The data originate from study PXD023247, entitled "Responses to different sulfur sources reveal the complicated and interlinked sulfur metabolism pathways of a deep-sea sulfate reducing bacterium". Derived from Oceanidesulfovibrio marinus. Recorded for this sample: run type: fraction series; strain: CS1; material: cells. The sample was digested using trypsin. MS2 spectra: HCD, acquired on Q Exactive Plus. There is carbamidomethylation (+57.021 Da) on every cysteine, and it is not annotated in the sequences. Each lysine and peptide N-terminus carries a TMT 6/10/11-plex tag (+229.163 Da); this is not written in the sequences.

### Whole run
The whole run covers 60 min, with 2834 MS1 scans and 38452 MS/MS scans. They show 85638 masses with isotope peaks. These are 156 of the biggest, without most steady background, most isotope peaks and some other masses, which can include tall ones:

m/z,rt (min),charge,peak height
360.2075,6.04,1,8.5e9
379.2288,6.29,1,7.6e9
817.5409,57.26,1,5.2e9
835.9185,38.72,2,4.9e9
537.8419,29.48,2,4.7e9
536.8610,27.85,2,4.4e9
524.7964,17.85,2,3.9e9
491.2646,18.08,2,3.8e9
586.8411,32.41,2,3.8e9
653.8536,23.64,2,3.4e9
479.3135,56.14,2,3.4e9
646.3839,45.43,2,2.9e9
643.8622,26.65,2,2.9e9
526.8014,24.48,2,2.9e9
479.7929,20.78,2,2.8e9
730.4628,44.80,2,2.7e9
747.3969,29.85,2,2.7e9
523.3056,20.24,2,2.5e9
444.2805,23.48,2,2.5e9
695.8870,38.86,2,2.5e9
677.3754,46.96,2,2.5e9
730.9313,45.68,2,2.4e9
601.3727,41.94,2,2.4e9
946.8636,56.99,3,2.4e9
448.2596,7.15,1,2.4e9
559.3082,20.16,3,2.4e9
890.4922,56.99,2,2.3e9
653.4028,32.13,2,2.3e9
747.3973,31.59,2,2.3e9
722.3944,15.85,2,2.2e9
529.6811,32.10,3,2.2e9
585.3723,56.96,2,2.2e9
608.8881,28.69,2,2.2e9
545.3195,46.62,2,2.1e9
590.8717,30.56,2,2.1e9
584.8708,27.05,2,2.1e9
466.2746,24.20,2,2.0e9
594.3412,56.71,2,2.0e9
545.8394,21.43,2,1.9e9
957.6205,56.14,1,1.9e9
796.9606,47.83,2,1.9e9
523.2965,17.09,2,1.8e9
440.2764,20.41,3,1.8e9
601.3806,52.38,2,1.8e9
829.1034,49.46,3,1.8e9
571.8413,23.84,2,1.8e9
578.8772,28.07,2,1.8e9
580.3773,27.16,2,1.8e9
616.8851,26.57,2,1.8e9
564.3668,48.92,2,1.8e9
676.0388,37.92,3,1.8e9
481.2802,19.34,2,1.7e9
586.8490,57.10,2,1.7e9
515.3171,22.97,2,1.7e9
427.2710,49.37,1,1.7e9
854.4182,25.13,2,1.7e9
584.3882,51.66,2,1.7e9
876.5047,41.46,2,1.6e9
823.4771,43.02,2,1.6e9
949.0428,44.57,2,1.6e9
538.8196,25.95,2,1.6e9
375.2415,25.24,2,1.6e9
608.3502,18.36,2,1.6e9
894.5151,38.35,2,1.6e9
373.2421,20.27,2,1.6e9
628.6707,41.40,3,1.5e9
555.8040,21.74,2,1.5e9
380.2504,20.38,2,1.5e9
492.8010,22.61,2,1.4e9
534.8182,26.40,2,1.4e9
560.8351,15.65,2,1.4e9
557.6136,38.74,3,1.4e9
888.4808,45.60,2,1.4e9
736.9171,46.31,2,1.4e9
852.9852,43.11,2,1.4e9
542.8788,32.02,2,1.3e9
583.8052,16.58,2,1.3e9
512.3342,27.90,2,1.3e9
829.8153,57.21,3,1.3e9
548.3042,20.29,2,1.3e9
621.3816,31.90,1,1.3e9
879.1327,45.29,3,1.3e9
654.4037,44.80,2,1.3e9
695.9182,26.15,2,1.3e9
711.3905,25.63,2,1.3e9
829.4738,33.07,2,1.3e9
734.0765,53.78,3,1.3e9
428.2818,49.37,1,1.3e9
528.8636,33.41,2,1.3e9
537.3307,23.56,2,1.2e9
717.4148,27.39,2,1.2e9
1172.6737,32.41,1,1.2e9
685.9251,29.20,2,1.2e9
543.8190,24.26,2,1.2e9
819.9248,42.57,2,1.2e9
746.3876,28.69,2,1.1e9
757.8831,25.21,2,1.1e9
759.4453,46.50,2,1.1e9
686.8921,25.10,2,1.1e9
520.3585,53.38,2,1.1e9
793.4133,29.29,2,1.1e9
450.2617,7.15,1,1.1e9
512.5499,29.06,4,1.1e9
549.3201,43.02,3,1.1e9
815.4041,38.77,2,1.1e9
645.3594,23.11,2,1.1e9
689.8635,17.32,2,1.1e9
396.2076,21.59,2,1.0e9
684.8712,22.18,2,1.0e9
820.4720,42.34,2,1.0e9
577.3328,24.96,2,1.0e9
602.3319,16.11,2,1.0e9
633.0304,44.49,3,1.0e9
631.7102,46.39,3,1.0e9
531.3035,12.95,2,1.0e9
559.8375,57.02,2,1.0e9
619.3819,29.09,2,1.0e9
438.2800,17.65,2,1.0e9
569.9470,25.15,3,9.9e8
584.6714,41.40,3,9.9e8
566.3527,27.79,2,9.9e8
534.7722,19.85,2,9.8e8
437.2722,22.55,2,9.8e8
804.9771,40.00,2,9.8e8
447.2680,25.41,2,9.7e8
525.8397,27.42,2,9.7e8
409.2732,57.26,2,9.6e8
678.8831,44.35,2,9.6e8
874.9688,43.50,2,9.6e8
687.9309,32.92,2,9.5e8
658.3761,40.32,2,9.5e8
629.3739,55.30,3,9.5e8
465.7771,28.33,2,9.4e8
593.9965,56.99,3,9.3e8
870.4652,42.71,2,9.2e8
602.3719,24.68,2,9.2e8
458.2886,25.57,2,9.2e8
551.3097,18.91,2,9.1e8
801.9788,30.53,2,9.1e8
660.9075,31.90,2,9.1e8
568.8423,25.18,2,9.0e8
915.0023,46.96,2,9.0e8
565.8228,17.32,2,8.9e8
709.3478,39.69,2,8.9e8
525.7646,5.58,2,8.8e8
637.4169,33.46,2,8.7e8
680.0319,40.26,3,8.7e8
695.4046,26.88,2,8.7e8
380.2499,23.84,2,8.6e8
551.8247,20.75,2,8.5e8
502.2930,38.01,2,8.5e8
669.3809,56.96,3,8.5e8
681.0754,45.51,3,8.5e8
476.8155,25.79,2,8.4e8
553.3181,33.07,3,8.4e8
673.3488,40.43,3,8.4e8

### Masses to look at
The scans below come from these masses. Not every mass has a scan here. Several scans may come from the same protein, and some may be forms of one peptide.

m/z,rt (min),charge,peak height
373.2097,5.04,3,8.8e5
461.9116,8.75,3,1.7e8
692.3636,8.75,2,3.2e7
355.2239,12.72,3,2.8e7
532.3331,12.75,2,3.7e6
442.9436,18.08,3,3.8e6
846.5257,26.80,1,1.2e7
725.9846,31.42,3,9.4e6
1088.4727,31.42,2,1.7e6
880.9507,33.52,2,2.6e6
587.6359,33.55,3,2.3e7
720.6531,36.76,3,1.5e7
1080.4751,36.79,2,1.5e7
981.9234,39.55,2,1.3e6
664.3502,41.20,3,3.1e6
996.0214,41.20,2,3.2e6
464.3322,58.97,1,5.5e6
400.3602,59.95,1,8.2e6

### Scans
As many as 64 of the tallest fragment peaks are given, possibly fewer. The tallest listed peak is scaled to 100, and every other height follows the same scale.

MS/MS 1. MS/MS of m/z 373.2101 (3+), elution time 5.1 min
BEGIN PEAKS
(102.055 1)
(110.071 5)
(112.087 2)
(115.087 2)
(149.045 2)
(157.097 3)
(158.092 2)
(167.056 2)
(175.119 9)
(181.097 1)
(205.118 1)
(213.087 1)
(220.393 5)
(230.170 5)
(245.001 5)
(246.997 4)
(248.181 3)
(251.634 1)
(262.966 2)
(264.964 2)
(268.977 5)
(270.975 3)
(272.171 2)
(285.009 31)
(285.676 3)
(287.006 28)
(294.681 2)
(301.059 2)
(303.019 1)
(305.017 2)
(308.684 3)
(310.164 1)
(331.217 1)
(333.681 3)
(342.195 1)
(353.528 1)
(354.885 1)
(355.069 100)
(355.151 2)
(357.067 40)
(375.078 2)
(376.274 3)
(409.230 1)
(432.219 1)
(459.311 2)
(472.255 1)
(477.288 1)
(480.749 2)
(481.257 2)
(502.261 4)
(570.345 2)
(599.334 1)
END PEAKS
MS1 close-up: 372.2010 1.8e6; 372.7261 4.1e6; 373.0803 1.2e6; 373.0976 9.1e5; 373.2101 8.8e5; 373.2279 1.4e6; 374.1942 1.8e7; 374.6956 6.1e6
Peak assignments: [(175.119, "y1"), (502.261, "y4"), (251.634, "y4²⁺"), (331.217, "b1"), (308.684, "b3²⁺"), (472.255, "b6²⁺"), (158.092, "y1-NH3"), (599.334, "b3-NH3"), (102.055, "immonium E"), (112.087, "immonium R-NH3"), (230.170, "whole tag")]
Proposed peptide: TERPTER
Est. probability: 0.85
Next best: none
Protein: Sensory/regulatory protein RpfC (DQK91_13525, A0A6P1ZHL2)

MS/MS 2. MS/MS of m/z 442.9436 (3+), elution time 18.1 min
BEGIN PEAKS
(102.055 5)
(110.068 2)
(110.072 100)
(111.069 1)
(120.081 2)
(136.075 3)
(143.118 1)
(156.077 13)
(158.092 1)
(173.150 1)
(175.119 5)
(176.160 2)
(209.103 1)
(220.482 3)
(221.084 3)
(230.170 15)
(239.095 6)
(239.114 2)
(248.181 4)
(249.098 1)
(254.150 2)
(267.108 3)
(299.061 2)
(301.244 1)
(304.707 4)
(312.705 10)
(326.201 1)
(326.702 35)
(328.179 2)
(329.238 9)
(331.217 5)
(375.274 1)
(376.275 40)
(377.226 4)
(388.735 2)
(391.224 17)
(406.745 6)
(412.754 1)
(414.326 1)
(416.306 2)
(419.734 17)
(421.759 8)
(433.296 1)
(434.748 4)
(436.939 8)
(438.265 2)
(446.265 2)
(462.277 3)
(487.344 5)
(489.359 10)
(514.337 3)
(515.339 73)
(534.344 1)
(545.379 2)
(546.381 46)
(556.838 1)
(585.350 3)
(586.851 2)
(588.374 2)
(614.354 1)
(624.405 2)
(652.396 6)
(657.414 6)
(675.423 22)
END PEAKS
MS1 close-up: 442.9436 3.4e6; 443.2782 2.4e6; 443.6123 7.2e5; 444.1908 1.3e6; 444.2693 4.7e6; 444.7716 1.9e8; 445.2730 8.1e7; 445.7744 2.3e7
Peak assignments: [(376.275, "y1"), (489.359, "y2"), (546.381, "y3"), (675.423, "y4"), (406.745, "y5²⁺"), (331.217, "b1"), (515.339, "b3"), (652.396, "b4"), (326.702, "b4²⁺"), (391.224, "b5²⁺"), (419.734, "b6²⁺"), (657.414, "y4-H2O"), (416.306, "a2"), (487.344, "a3"), (624.405, "a4"), (436.939, "precursor-H2O³⁺"), (209.103, "internal AH"), (239.114, "internal HE-CO"), (249.098, "internal HE-H2O"), (267.108, "internal HE"), (102.055, "immonium E"), (110.072, "immonium H"), (230.170, "whole tag")]
Proposed peptide: TIAHEGIK
Est. probability: 0.99
Next best: none
Protein: Heat-inducible transcription repressor HrcA (hrcA, A0A6P1ZB13)

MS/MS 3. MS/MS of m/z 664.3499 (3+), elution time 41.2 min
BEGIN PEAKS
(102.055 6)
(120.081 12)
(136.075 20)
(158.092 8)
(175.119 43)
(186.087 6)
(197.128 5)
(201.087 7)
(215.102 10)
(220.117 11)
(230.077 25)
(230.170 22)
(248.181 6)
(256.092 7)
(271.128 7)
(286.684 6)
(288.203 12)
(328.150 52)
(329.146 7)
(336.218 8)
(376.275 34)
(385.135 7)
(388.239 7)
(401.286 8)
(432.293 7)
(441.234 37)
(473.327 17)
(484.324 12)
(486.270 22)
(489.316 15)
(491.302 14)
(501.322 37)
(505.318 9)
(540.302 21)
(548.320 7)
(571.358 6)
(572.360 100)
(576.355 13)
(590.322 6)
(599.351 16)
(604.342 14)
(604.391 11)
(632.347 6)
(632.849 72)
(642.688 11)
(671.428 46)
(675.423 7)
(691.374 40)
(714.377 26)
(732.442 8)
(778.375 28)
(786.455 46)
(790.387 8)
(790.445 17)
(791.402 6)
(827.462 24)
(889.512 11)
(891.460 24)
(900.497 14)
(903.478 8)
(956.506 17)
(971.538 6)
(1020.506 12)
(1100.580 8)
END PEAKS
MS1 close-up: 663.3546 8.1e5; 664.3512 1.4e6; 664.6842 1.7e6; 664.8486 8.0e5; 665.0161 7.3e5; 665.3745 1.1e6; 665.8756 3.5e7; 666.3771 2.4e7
Peak assignments: [(175.119, "y1"), (288.203, "y2"), (401.286, "y3"), (548.320, "y4"), (778.375, "y6"), (891.460, "y7"), (1020.506, "y8"), (388.239, "b2"), (501.322, "b3"), (572.360, "b4"), (671.428, "b5"), (786.455, "b6"), (900.497, "b7"), (971.538, "b8"), (1100.580, "b9"), (158.092, "y1-NH3"), (484.324, "y4-CH4SO"), (599.351, "y5-CH4SO"), (714.377, "y6-CH4SO"), (827.462, "y7-CH4SO"), (956.506, "y8-CH4SO"), (473.327, "a3"), (329.146, "internal VDN"), (102.055, "immonium E"), (230.170, "whole tag")]
Proposed peptide: GTIAVDNAELDDM[+15.9949]ILR
Est. probability: 0.99
Next best: none
Protein: Glutamate--tRNA ligase (gltX, A0ABX6NET2)

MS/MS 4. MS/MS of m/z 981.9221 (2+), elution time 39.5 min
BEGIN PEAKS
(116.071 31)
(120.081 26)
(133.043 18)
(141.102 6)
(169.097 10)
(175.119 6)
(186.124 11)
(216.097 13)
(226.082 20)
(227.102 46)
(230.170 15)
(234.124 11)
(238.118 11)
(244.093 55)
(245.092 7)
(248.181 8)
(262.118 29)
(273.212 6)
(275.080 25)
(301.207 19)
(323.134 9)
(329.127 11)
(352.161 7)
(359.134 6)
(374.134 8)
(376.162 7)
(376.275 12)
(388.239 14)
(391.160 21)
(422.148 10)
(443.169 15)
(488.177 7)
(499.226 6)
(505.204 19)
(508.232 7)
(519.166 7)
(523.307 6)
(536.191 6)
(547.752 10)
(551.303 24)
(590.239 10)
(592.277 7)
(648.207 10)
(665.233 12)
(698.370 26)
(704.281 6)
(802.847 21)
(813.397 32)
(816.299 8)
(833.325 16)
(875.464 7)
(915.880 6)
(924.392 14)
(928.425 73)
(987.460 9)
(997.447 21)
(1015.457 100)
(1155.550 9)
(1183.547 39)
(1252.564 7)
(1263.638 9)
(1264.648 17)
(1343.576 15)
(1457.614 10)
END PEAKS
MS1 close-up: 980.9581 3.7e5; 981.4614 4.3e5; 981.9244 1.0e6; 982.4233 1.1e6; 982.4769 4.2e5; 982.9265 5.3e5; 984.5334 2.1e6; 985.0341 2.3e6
Peak assignments: [(116.071, "y1"), (301.207, "b1"), (388.239, "b2"), (551.303, "b3"), (698.370, "b4"), (813.397, "b5"), (928.425, "b6"), (1015.457, "b7"), (1183.547, "b9"), (1343.576, "b10"), (1457.614, "b11"), (227.102, "y2-H2O"), (833.325, "y7-H2O"), (997.447, "b7-H2O"), (273.212, "a1"), (523.307, "a3"), (987.460, "a7"), (1155.550, "a9"), (141.102, "internal PA-CO"), (169.097, "internal PA"), (216.097, "internal NE-CO"), (226.082, "internal NE-H2O"), (234.124, "internal NF-CO"), (244.093, "internal NE"), (262.118, "internal NF"), (275.080, "internal CN"), (329.127, "internal PAC"), (376.162, "internal NFN"), (391.160, "internal FNE"), (422.148, "internal CNF"), (443.169, "internal PACN"), (505.204, "internal NFNE"), (536.191, "internal CNFN"), (590.239, "internal PACNF"), (704.281, "internal PACNFN"), (120.081, "immonium F"), (133.043, "immonium C(cam)"), (230.170, "whole tag")]
Proposed peptide: ASYFDDSPACNFNEP
Est. probability: 0.99
Next best: none
Protein: Sensory/regulatory protein RpfC (DQK91_13525, A0A6P1ZHL2)

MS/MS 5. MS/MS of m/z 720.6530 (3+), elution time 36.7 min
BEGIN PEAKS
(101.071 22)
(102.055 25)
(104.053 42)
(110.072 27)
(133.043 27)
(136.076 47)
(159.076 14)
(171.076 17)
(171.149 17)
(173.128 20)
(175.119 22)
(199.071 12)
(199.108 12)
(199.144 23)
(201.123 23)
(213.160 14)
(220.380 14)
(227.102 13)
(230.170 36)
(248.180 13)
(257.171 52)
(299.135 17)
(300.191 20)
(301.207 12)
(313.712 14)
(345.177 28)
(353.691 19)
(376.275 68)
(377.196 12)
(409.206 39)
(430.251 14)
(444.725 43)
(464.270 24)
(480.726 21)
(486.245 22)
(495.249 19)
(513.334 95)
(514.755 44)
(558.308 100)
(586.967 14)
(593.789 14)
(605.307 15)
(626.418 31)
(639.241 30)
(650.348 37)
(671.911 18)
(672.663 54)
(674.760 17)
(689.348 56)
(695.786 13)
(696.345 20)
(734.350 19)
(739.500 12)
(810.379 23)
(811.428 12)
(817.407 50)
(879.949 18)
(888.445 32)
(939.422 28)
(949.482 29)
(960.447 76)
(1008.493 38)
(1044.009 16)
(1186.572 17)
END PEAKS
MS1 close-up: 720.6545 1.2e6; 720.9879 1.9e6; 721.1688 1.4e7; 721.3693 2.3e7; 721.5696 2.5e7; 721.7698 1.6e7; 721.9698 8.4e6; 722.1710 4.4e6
Peak assignments: [(175.119, "y1"), (377.196, "y3"), (605.307, "y5"), (734.350, "y6"), (960.447, "y8"), (480.726, "y8²⁺"), (301.207, "b1"), (464.270, "b2"), (650.348, "b3"), (810.379, "b4"), (939.422, "b5"), (102.055, "immonium E"), (104.053, "immonium M"), (133.043, "immonium C(cam)"), (136.076, "immonium Y"), (230.170, "whole tag")]
Proposed peptide: AYWCECTPEEVEAMR
Est. probability: 0.99
Next best: none
Protein: Glutamate--tRNA ligase (gltX, A0ABX6NET2)
Another precursor seems to contribute: AEQMQATGASIVVAPCHNCHGGLEDIIHK [z=5] - y1 376.275, b2 430.251, y2 513.334, b3 558.308, y3 626.418, b4 689.348, y4 739.500, b5 817.407, b6 888.445

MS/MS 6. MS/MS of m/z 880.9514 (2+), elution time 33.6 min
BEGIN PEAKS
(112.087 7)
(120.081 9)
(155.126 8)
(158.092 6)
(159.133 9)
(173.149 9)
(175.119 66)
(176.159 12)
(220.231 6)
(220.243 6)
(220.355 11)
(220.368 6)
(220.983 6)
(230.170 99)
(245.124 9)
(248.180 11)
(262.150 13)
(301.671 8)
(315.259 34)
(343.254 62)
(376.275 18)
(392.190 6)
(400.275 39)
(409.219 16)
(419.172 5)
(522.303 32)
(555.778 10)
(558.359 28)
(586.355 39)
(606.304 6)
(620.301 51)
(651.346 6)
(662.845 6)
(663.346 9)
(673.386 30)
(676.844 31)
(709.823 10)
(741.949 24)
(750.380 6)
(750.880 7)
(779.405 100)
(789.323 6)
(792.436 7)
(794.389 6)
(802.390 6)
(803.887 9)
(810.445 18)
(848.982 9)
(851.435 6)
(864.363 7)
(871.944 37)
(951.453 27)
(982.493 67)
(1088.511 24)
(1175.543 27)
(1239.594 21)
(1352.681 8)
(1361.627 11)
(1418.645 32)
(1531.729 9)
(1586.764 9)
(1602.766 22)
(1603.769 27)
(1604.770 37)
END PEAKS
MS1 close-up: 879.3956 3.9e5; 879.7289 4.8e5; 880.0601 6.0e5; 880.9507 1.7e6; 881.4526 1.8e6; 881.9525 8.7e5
Peak assignments: [(175.119, "y1"), (262.150, "y2"), (409.219, "y3"), (522.303, "y4"), (651.346, "y5"), (779.405, "y6"), (951.453, "y8"), (1088.511, "y9"), (1175.543, "y10"), (1361.627, "y11"), (1418.645, "y12"), (709.823, "y12²⁺"), (343.254, "b1"), (400.275, "b2"), (586.355, "b3"), (673.386, "b4"), (810.445, "b5"), (982.493, "b7"), (555.778, "b8²⁺"), (1239.594, "b9"), (620.301, "b9²⁺"), (1352.681, "b10"), (676.844, "b10²⁺"), (750.380, "b11²⁺"), (158.092, "y1-NH3"), (245.124, "y2-NH3"), (392.190, "y3-NH3"), (792.436, "b5-H2O"), (315.259, "a1"), (558.359, "a3"), (871.944, "precursor-H2O²⁺"), (112.087, "immonium R-NH3"), (120.081, "immonium F"), (230.170, "whole tag"), (750.880, "b11²⁺ isotope")]
Proposed peptide: LGWSHGDQEIFSR
Est. probability: 0.99
Next best: none
Protein: Glutamate--tRNA ligase (gltX, A0ABX6NET2)

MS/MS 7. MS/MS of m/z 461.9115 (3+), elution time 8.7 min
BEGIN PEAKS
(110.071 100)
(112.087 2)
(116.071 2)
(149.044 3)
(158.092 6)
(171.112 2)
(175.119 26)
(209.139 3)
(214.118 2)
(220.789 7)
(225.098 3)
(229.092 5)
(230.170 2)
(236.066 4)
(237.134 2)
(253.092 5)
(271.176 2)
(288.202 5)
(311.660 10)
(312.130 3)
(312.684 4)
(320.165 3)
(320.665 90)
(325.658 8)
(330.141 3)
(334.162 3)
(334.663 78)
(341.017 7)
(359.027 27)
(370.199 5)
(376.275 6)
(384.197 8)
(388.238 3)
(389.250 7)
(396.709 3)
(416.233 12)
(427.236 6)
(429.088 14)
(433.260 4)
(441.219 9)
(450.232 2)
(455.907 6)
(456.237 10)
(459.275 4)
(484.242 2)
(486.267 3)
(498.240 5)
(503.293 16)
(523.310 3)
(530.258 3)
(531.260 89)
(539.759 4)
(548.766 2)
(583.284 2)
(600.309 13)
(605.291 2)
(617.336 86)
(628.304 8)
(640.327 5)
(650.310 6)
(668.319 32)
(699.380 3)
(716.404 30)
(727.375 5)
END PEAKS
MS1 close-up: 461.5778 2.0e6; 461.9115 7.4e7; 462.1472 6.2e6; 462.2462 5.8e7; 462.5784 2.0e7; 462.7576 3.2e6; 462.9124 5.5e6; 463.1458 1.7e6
Peak assignments: [(175.119, "y1"), (288.202, "y2"), (389.250, "y3"), (503.293, "y4"), (617.336, "y5"), (716.404, "y6"), (427.236, "y7²⁺"), (416.233, "b2"), (531.260, "b3"), (668.319, "b4"), (334.663, "b4²⁺"), (384.197, "b5²⁺"), (441.219, "b6²⁺"), (498.240, "b7²⁺"), (548.766, "b8²⁺"), (158.092, "y1-NH3"), (271.176, "y2-NH3"), (486.267, "y4-NH3"), (600.309, "y5-NH3"), (699.380, "y6-NH3"), (650.310, "b4-H2O"), (325.658, "b4-H2O²⁺"), (539.759, "b8-H2O²⁺"), (388.238, "a2"), (640.327, "a4"), (455.907, "precursor-H2O³⁺"), (456.237, "precursor-NH3³⁺"), (209.139, "internal HV-CO"), (214.118, "internal VN"), (225.098, "internal DH-CO"), (229.092, "internal NN"), (237.134, "internal HV"), (253.092, "internal DH"), (312.130, "internal NNT-H2O"), (330.141, "internal NNT"), (110.071, "immonium H"), (112.087, "immonium R-NH3"), (230.170, "whole tag")]
Proposed peptide: GEDHVNNTLR
Est. probability: 0.99
Next best: none
Protein: Glutamate--tRNA ligase (gltX, A0ABX6NET2)

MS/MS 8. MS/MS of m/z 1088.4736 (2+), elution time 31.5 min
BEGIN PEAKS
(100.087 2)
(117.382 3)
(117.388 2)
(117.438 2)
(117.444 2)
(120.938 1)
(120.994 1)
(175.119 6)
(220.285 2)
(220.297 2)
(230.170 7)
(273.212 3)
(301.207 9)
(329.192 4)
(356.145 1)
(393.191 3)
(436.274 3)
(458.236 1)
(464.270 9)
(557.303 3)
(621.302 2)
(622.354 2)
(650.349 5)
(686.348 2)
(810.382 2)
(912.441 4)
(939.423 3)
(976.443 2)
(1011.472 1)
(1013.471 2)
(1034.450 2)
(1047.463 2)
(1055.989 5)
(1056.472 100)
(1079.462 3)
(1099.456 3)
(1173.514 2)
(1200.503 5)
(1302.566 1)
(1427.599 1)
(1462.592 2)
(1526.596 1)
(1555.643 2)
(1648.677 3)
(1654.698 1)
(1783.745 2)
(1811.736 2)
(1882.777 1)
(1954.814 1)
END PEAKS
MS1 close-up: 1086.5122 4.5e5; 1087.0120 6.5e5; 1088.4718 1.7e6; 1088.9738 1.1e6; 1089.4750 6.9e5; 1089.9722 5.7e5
Relative to scan 5, this peptide measures about 16.00 Da heavier. Shared peaks include that scan's b1, b2, b3, b4, b5 and y1. Shifted by that mass: that scan's y3 to 393.191, y5 to 621.302, y8 to 976.443.
Peak assignments: [(175.119, "y1"), (393.191, "y3"), (621.302, "y5"), (976.443, "y8"), (1526.596, "y12"), (301.207, "b1"), (464.270, "b2"), (650.349, "b3"), (810.382, "b4"), (939.423, "b5"), (1099.456, "b6"), (1200.503, "b7"), (1555.643, "b10"), (1654.698, "b11"), (1783.745, "b12"), (329.192, "y3-CH4SO"), (458.236, "y4-CH4SO"), (557.303, "y5-CH4SO"), (686.348, "y6-CH4SO"), (912.441, "y8-CH4SO"), (1173.514, "y10-CH4SO"), (1302.566, "y11-CH4SO"), (1462.592, "y12-CH4SO"), (1648.677, "y13-CH4SO"), (1811.736, "y14-CH4SO"), (273.212, "a1"), (436.274, "a2"), (622.354, "a3"), (1056.472, "precursor-CH4SO²⁺"), (1079.462, "precursor-H2O²⁺"), (356.145, "internal PEE"), (230.170, "whole tag")]
Proposed peptide: AYWCECTPEEVEAM[+15.9949]R
Est. probability: 0.99
Next best: none
Protein: Glutamate--tRNA ligase (gltX, A0ABX6NET2)

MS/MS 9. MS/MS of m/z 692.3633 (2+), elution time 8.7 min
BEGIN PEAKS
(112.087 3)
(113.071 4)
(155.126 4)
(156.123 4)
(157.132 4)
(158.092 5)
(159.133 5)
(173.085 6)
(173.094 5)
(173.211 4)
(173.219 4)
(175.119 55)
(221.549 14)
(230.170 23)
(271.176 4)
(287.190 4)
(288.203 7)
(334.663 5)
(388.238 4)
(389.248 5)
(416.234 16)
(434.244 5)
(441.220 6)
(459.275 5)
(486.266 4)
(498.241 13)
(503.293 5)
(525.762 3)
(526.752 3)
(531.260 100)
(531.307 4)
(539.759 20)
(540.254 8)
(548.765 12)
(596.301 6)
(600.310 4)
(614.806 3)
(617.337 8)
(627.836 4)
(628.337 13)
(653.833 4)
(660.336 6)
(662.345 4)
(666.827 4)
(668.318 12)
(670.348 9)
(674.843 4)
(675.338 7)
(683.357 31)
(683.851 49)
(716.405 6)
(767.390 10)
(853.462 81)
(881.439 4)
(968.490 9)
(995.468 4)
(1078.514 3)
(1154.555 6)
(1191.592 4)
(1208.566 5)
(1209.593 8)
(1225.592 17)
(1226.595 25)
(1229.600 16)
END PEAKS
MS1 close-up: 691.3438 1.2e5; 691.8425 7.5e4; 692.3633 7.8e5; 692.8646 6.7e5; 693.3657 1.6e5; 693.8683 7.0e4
Same neutral mass as scan 7, at another charge and at about the same time. Recurring here: scan 7's b7²⁺, b8²⁺, y1, y2, y3, y4, y5 and y6.
Peak assignments: [(175.119, "y1"), (288.203, "y2"), (389.248, "y3"), (503.293, "y4"), (617.337, "y5"), (716.405, "y6"), (853.462, "y7"), (968.490, "y8"), (287.190, "b1"), (416.234, "b2"), (531.260, "b3"), (668.318, "b4"), (767.390, "b5"), (441.220, "b6²⁺"), (995.468, "b7"), (498.241, "b7²⁺"), (548.765, "b8²⁺"), (158.092, "y1-NH3"), (271.176, "y2-NH3"), (486.266, "y4-NH3"), (600.310, "y5-NH3"), (1078.514, "b8-H2O"), (539.759, "b8-H2O²⁺"), (540.254, "b8-NH3²⁺"), (1191.592, "b9-H2O"), (596.301, "b9-H2O²⁺"), (388.238, "a2"), (683.357, "precursor-H2O²⁺"), (683.851, "precursor-NH3²⁺"), (112.087, "immonium R-NH3"), (230.170, "whole tag")]
Proposed peptide: GEDHVNNTLR
Est. probability: 0.99
Next best: none
Protein: Glutamate--tRNA ligase (gltX, A0ABX6NET2)

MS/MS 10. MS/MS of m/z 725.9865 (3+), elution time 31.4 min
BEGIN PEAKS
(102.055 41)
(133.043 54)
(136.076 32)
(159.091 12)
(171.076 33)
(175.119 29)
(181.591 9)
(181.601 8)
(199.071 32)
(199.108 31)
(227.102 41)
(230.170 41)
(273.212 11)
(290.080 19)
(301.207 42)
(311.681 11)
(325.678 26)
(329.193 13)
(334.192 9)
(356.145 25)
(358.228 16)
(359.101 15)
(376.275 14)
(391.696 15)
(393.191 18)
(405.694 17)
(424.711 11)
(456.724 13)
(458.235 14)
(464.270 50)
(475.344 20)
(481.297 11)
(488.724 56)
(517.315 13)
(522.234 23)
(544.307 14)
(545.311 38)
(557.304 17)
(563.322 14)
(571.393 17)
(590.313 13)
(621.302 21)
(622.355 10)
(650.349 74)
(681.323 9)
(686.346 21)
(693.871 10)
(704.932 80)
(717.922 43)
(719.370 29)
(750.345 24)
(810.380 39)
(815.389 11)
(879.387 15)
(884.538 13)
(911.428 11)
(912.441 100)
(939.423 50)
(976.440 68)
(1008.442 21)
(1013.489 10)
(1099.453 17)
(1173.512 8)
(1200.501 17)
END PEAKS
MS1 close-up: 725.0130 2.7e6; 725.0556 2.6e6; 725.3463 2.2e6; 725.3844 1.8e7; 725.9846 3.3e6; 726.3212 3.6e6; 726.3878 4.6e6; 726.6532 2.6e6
Same neutral mass as scan 8, in a different charge state and at about the same time. Shared peaks include scan 8's b4, b5, b6, b7, y1, y3, y5 and y8.
Peak assignments: [(175.119, "y1"), (393.191, "y3"), (522.234, "y4"), (621.302, "y5"), (750.345, "y6"), (879.387, "y7"), (976.440, "y8"), (488.724, "y8²⁺"), (301.207, "b1"), (464.270, "b2"), (650.349, "b3"), (810.380, "b4"), (939.423, "b5"), (1099.453, "b6"), (1200.501, "b7"), (329.193, "y3-CH4SO"), (458.235, "y4-CH4SO"), (557.304, "y5-CH4SO"), (686.346, "y6-CH4SO"), (815.389, "y7-CH4SO"), (912.441, "y8-CH4SO"), (456.724, "y8-CH4SO²⁺"), (1013.489, "y9-CH4SO"), (1173.512, "y10-CH4SO"), (273.212, "a1"), (622.355, "a3"), (911.428, "a5"), (356.145, "internal PEE"), (102.055, "immonium E"), (133.043, "immonium C(cam)"), (136.076, "immonium Y"), (159.091, "immonium W"), (230.170, "whole tag")]
Proposed peptide: AYWCECTPEEVEAM[+15.9949]R
Est. probability: 0.99
Next best: none
Protein: Glutamate--tRNA ligase (gltX, A0ABX6NET2)

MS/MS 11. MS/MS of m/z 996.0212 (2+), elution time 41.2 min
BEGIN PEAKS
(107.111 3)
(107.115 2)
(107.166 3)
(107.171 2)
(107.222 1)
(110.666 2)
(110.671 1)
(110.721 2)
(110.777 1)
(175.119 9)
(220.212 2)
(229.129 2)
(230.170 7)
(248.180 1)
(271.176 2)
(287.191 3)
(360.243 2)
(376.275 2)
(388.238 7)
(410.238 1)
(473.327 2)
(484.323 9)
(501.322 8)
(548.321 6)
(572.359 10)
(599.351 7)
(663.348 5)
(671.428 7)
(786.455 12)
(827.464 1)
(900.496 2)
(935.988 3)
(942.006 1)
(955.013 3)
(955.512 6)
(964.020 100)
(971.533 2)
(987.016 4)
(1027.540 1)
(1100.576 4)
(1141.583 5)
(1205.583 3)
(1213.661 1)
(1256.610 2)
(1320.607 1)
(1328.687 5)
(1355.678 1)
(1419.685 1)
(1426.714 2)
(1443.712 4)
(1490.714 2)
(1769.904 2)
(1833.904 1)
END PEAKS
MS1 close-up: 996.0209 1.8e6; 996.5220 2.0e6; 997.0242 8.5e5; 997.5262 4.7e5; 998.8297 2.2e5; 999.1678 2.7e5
The same neutral mass as scan 3, in a different charge state and at about the same time. The peaks in common include that scan's b4, b5, b6, b7, b8, b9, y1 and y4.
Peak assignments: [(175.119, "y1"), (548.321, "y4"), (663.348, "y5"), (1205.583, "y10"), (1320.607, "y11"), (1419.685, "y12"), (1490.714, "y13"), (287.191, "b1"), (388.238, "b2"), (501.322, "b3"), (572.359, "b4"), (671.428, "b5"), (786.455, "b6"), (900.496, "b7"), (971.533, "b8"), (1100.576, "b9"), (1213.661, "b10"), (1328.687, "b11"), (1443.712, "b12"), (271.176, "y2-NH3"), (484.323, "y4-CH4SO"), (599.351, "y5-CH4SO"), (827.464, "y7-CH4SO"), (1027.540, "y9-CH4SO"), (1141.583, "y10-CH4SO"), (1256.610, "y11-CH4SO"), (1355.678, "y12-CH4SO"), (1426.714, "y13-CH4SO"), (360.243, "a2"), (473.327, "a3"), (964.020, "precursor-CH4SO²⁺"), (987.016, "precursor-H2O²⁺"), (230.170, "whole tag")]
Proposed peptide: GTIAVDNAELDDM[+15.9949]ILR
Est. probability: 0.99
Next best: none
Protein: Glutamate--tRNA ligase (gltX, A0ABX6NET2)

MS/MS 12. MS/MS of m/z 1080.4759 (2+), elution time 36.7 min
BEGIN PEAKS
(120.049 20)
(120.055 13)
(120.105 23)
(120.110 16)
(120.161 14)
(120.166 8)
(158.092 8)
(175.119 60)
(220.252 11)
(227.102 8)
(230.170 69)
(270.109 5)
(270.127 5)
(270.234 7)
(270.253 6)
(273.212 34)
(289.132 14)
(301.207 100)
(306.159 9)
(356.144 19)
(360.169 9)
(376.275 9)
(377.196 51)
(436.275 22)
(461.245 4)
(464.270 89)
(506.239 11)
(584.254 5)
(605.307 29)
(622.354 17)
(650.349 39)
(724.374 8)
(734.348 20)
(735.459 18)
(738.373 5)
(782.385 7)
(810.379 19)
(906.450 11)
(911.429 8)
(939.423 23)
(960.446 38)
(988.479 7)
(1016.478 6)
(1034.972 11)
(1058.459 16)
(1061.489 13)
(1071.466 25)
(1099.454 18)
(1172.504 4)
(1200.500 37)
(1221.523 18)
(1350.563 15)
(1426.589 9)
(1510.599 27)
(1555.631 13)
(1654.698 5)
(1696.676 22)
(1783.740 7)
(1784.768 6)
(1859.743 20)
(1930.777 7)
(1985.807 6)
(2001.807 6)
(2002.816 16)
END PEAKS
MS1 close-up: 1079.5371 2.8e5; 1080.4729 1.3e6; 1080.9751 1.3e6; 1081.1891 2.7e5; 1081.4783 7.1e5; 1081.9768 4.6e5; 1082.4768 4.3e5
Same neutral mass as scan 5, at another charge and at about the same time. Shared peaks include that scan's b3, b4, b5, y1, y3, y5, y6 and y8.
Peak assignments: [(175.119, "y1"), (306.159, "y2"), (377.196, "y3"), (506.239, "y4"), (605.307, "y5"), (734.348, "y6"), (960.446, "y8"), (1061.489, "y9"), (1221.523, "y10"), (1350.563, "y11"), (1510.599, "y12"), (1696.676, "y13"), (1859.743, "y14"), (301.207, "b1"), (464.270, "b2"), (650.349, "b3"), (810.379, "b4"), (939.423, "b5"), (1099.454, "b6"), (1200.500, "b7"), (1426.589, "b9"), (1555.631, "b10"), (1654.698, "b11"), (1783.740, "b12"), (158.092, "y1-NH3"), (289.132, "y2-NH3"), (360.169, "y3-NH3"), (273.212, "a1"), (436.275, "a2"), (622.354, "a3"), (782.385, "a4"), (911.429, "a5"), (1172.504, "a7"), (1071.466, "precursor-H2O²⁺"), (227.102, "internal PE"), (356.144, "internal PEE"), (584.254, "internal PEEVE"), (230.170, "whole tag")]
Proposed peptide: AYWCECTPEEVEAMR
Est. probability: 0.99
Next best: none
Protein: Glutamate--tRNA ligase (gltX, A0ABX6NET2)

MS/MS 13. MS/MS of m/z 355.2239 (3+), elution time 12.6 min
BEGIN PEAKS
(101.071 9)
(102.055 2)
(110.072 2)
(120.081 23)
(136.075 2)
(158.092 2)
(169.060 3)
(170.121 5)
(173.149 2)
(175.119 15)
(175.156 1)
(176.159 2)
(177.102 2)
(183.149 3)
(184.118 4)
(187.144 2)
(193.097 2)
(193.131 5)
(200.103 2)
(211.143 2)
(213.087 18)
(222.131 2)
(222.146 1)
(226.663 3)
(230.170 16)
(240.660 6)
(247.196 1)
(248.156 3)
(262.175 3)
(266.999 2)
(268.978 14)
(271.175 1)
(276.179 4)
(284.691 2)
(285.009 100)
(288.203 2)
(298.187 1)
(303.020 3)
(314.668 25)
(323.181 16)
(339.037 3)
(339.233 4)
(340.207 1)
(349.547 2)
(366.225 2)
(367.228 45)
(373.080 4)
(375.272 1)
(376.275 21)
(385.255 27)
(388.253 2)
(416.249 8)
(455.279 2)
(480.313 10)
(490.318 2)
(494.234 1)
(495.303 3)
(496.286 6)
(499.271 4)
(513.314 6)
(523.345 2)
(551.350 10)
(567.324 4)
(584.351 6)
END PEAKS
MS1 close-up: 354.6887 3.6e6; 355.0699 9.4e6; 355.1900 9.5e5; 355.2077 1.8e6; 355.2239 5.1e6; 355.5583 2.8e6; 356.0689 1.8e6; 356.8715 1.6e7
Peak assignments: [(175.119, "y1"), (288.203, "y2"), (385.255, "y3"), (193.131, "y3²⁺"), (513.314, "y4"), (584.351, "y5"), (367.228, "b1"), (184.118, "b1²⁺"), (480.313, "b2"), (240.660, "b2²⁺"), (551.350, "b3"), (276.179, "b3²⁺"), (340.207, "b4²⁺"), (158.092, "y1-NH3"), (271.175, "y2-NH3"), (495.303, "y4-H2O"), (496.286, "y4-NH3"), (567.324, "y5-NH3"), (339.233, "a1"), (349.547, "precursor-NH3³⁺"), (101.071, "immonium Q"), (110.072, "immonium H"), (230.170, "whole tag")]
Proposed peptide: HIAQPIR
Est. probability: 0.99
Next best: none
Protein: Glutamate--tRNA ligase (gltX, A0ABX6NET2)

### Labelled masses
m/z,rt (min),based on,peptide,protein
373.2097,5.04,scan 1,TERPTER,Sensory/regulatory protein RpfC (A0A6P1ZHL2)
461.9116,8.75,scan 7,GEDHVNNTLR,gltX
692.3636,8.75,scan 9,GEDHVNNTLR,gltX
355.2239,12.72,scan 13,HIAQPIR,gltX
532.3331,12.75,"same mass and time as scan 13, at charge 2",HIAQPIR,gltX
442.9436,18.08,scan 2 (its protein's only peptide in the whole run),TIAHEGIK,hrcA (rests on one peptide)
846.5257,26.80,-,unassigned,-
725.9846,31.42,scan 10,AYWCECTPEEVEAM[+15.9949]R,gltX
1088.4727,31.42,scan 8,AYWCECTPEEVEAM[+15.9949]R,gltX
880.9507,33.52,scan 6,LGWSHGDQEIFSR,gltX
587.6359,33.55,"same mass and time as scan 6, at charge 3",LGWSHGDQEIFSR,gltX
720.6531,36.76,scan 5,AYWCECTPEEVEAMR,gltX
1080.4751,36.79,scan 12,AYWCECTPEEVEAMR,gltX
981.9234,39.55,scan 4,ASYFDDSPACNFNEP,Sensory/regulatory protein RpfC (A0A6P1ZHL2)
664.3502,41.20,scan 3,GTIAVDNAELDDM[+15.9949]ILR,gltX
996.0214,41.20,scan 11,GTIAVDNAELDDM[+15.9949]ILR,gltX
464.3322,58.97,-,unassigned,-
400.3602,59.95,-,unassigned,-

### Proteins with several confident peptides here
- Scans 1 and 4: 2 peptides of Sensory/regulatory protein RpfC (DQK91_13525, A0A6P1ZHL2). These scans cover residues 229-235 and 532-546 of its 546 residues.
- Scans 3, 5, 6, 7, 8, 9, 10, 11, 12 and 13: 5 peptides of Glutamate--tRNA ligase (gltX, A0ABX6NET2). These scans cover residues 100-114, 161-176, 203-212, 270-282 and 428-434 of its 468 residues.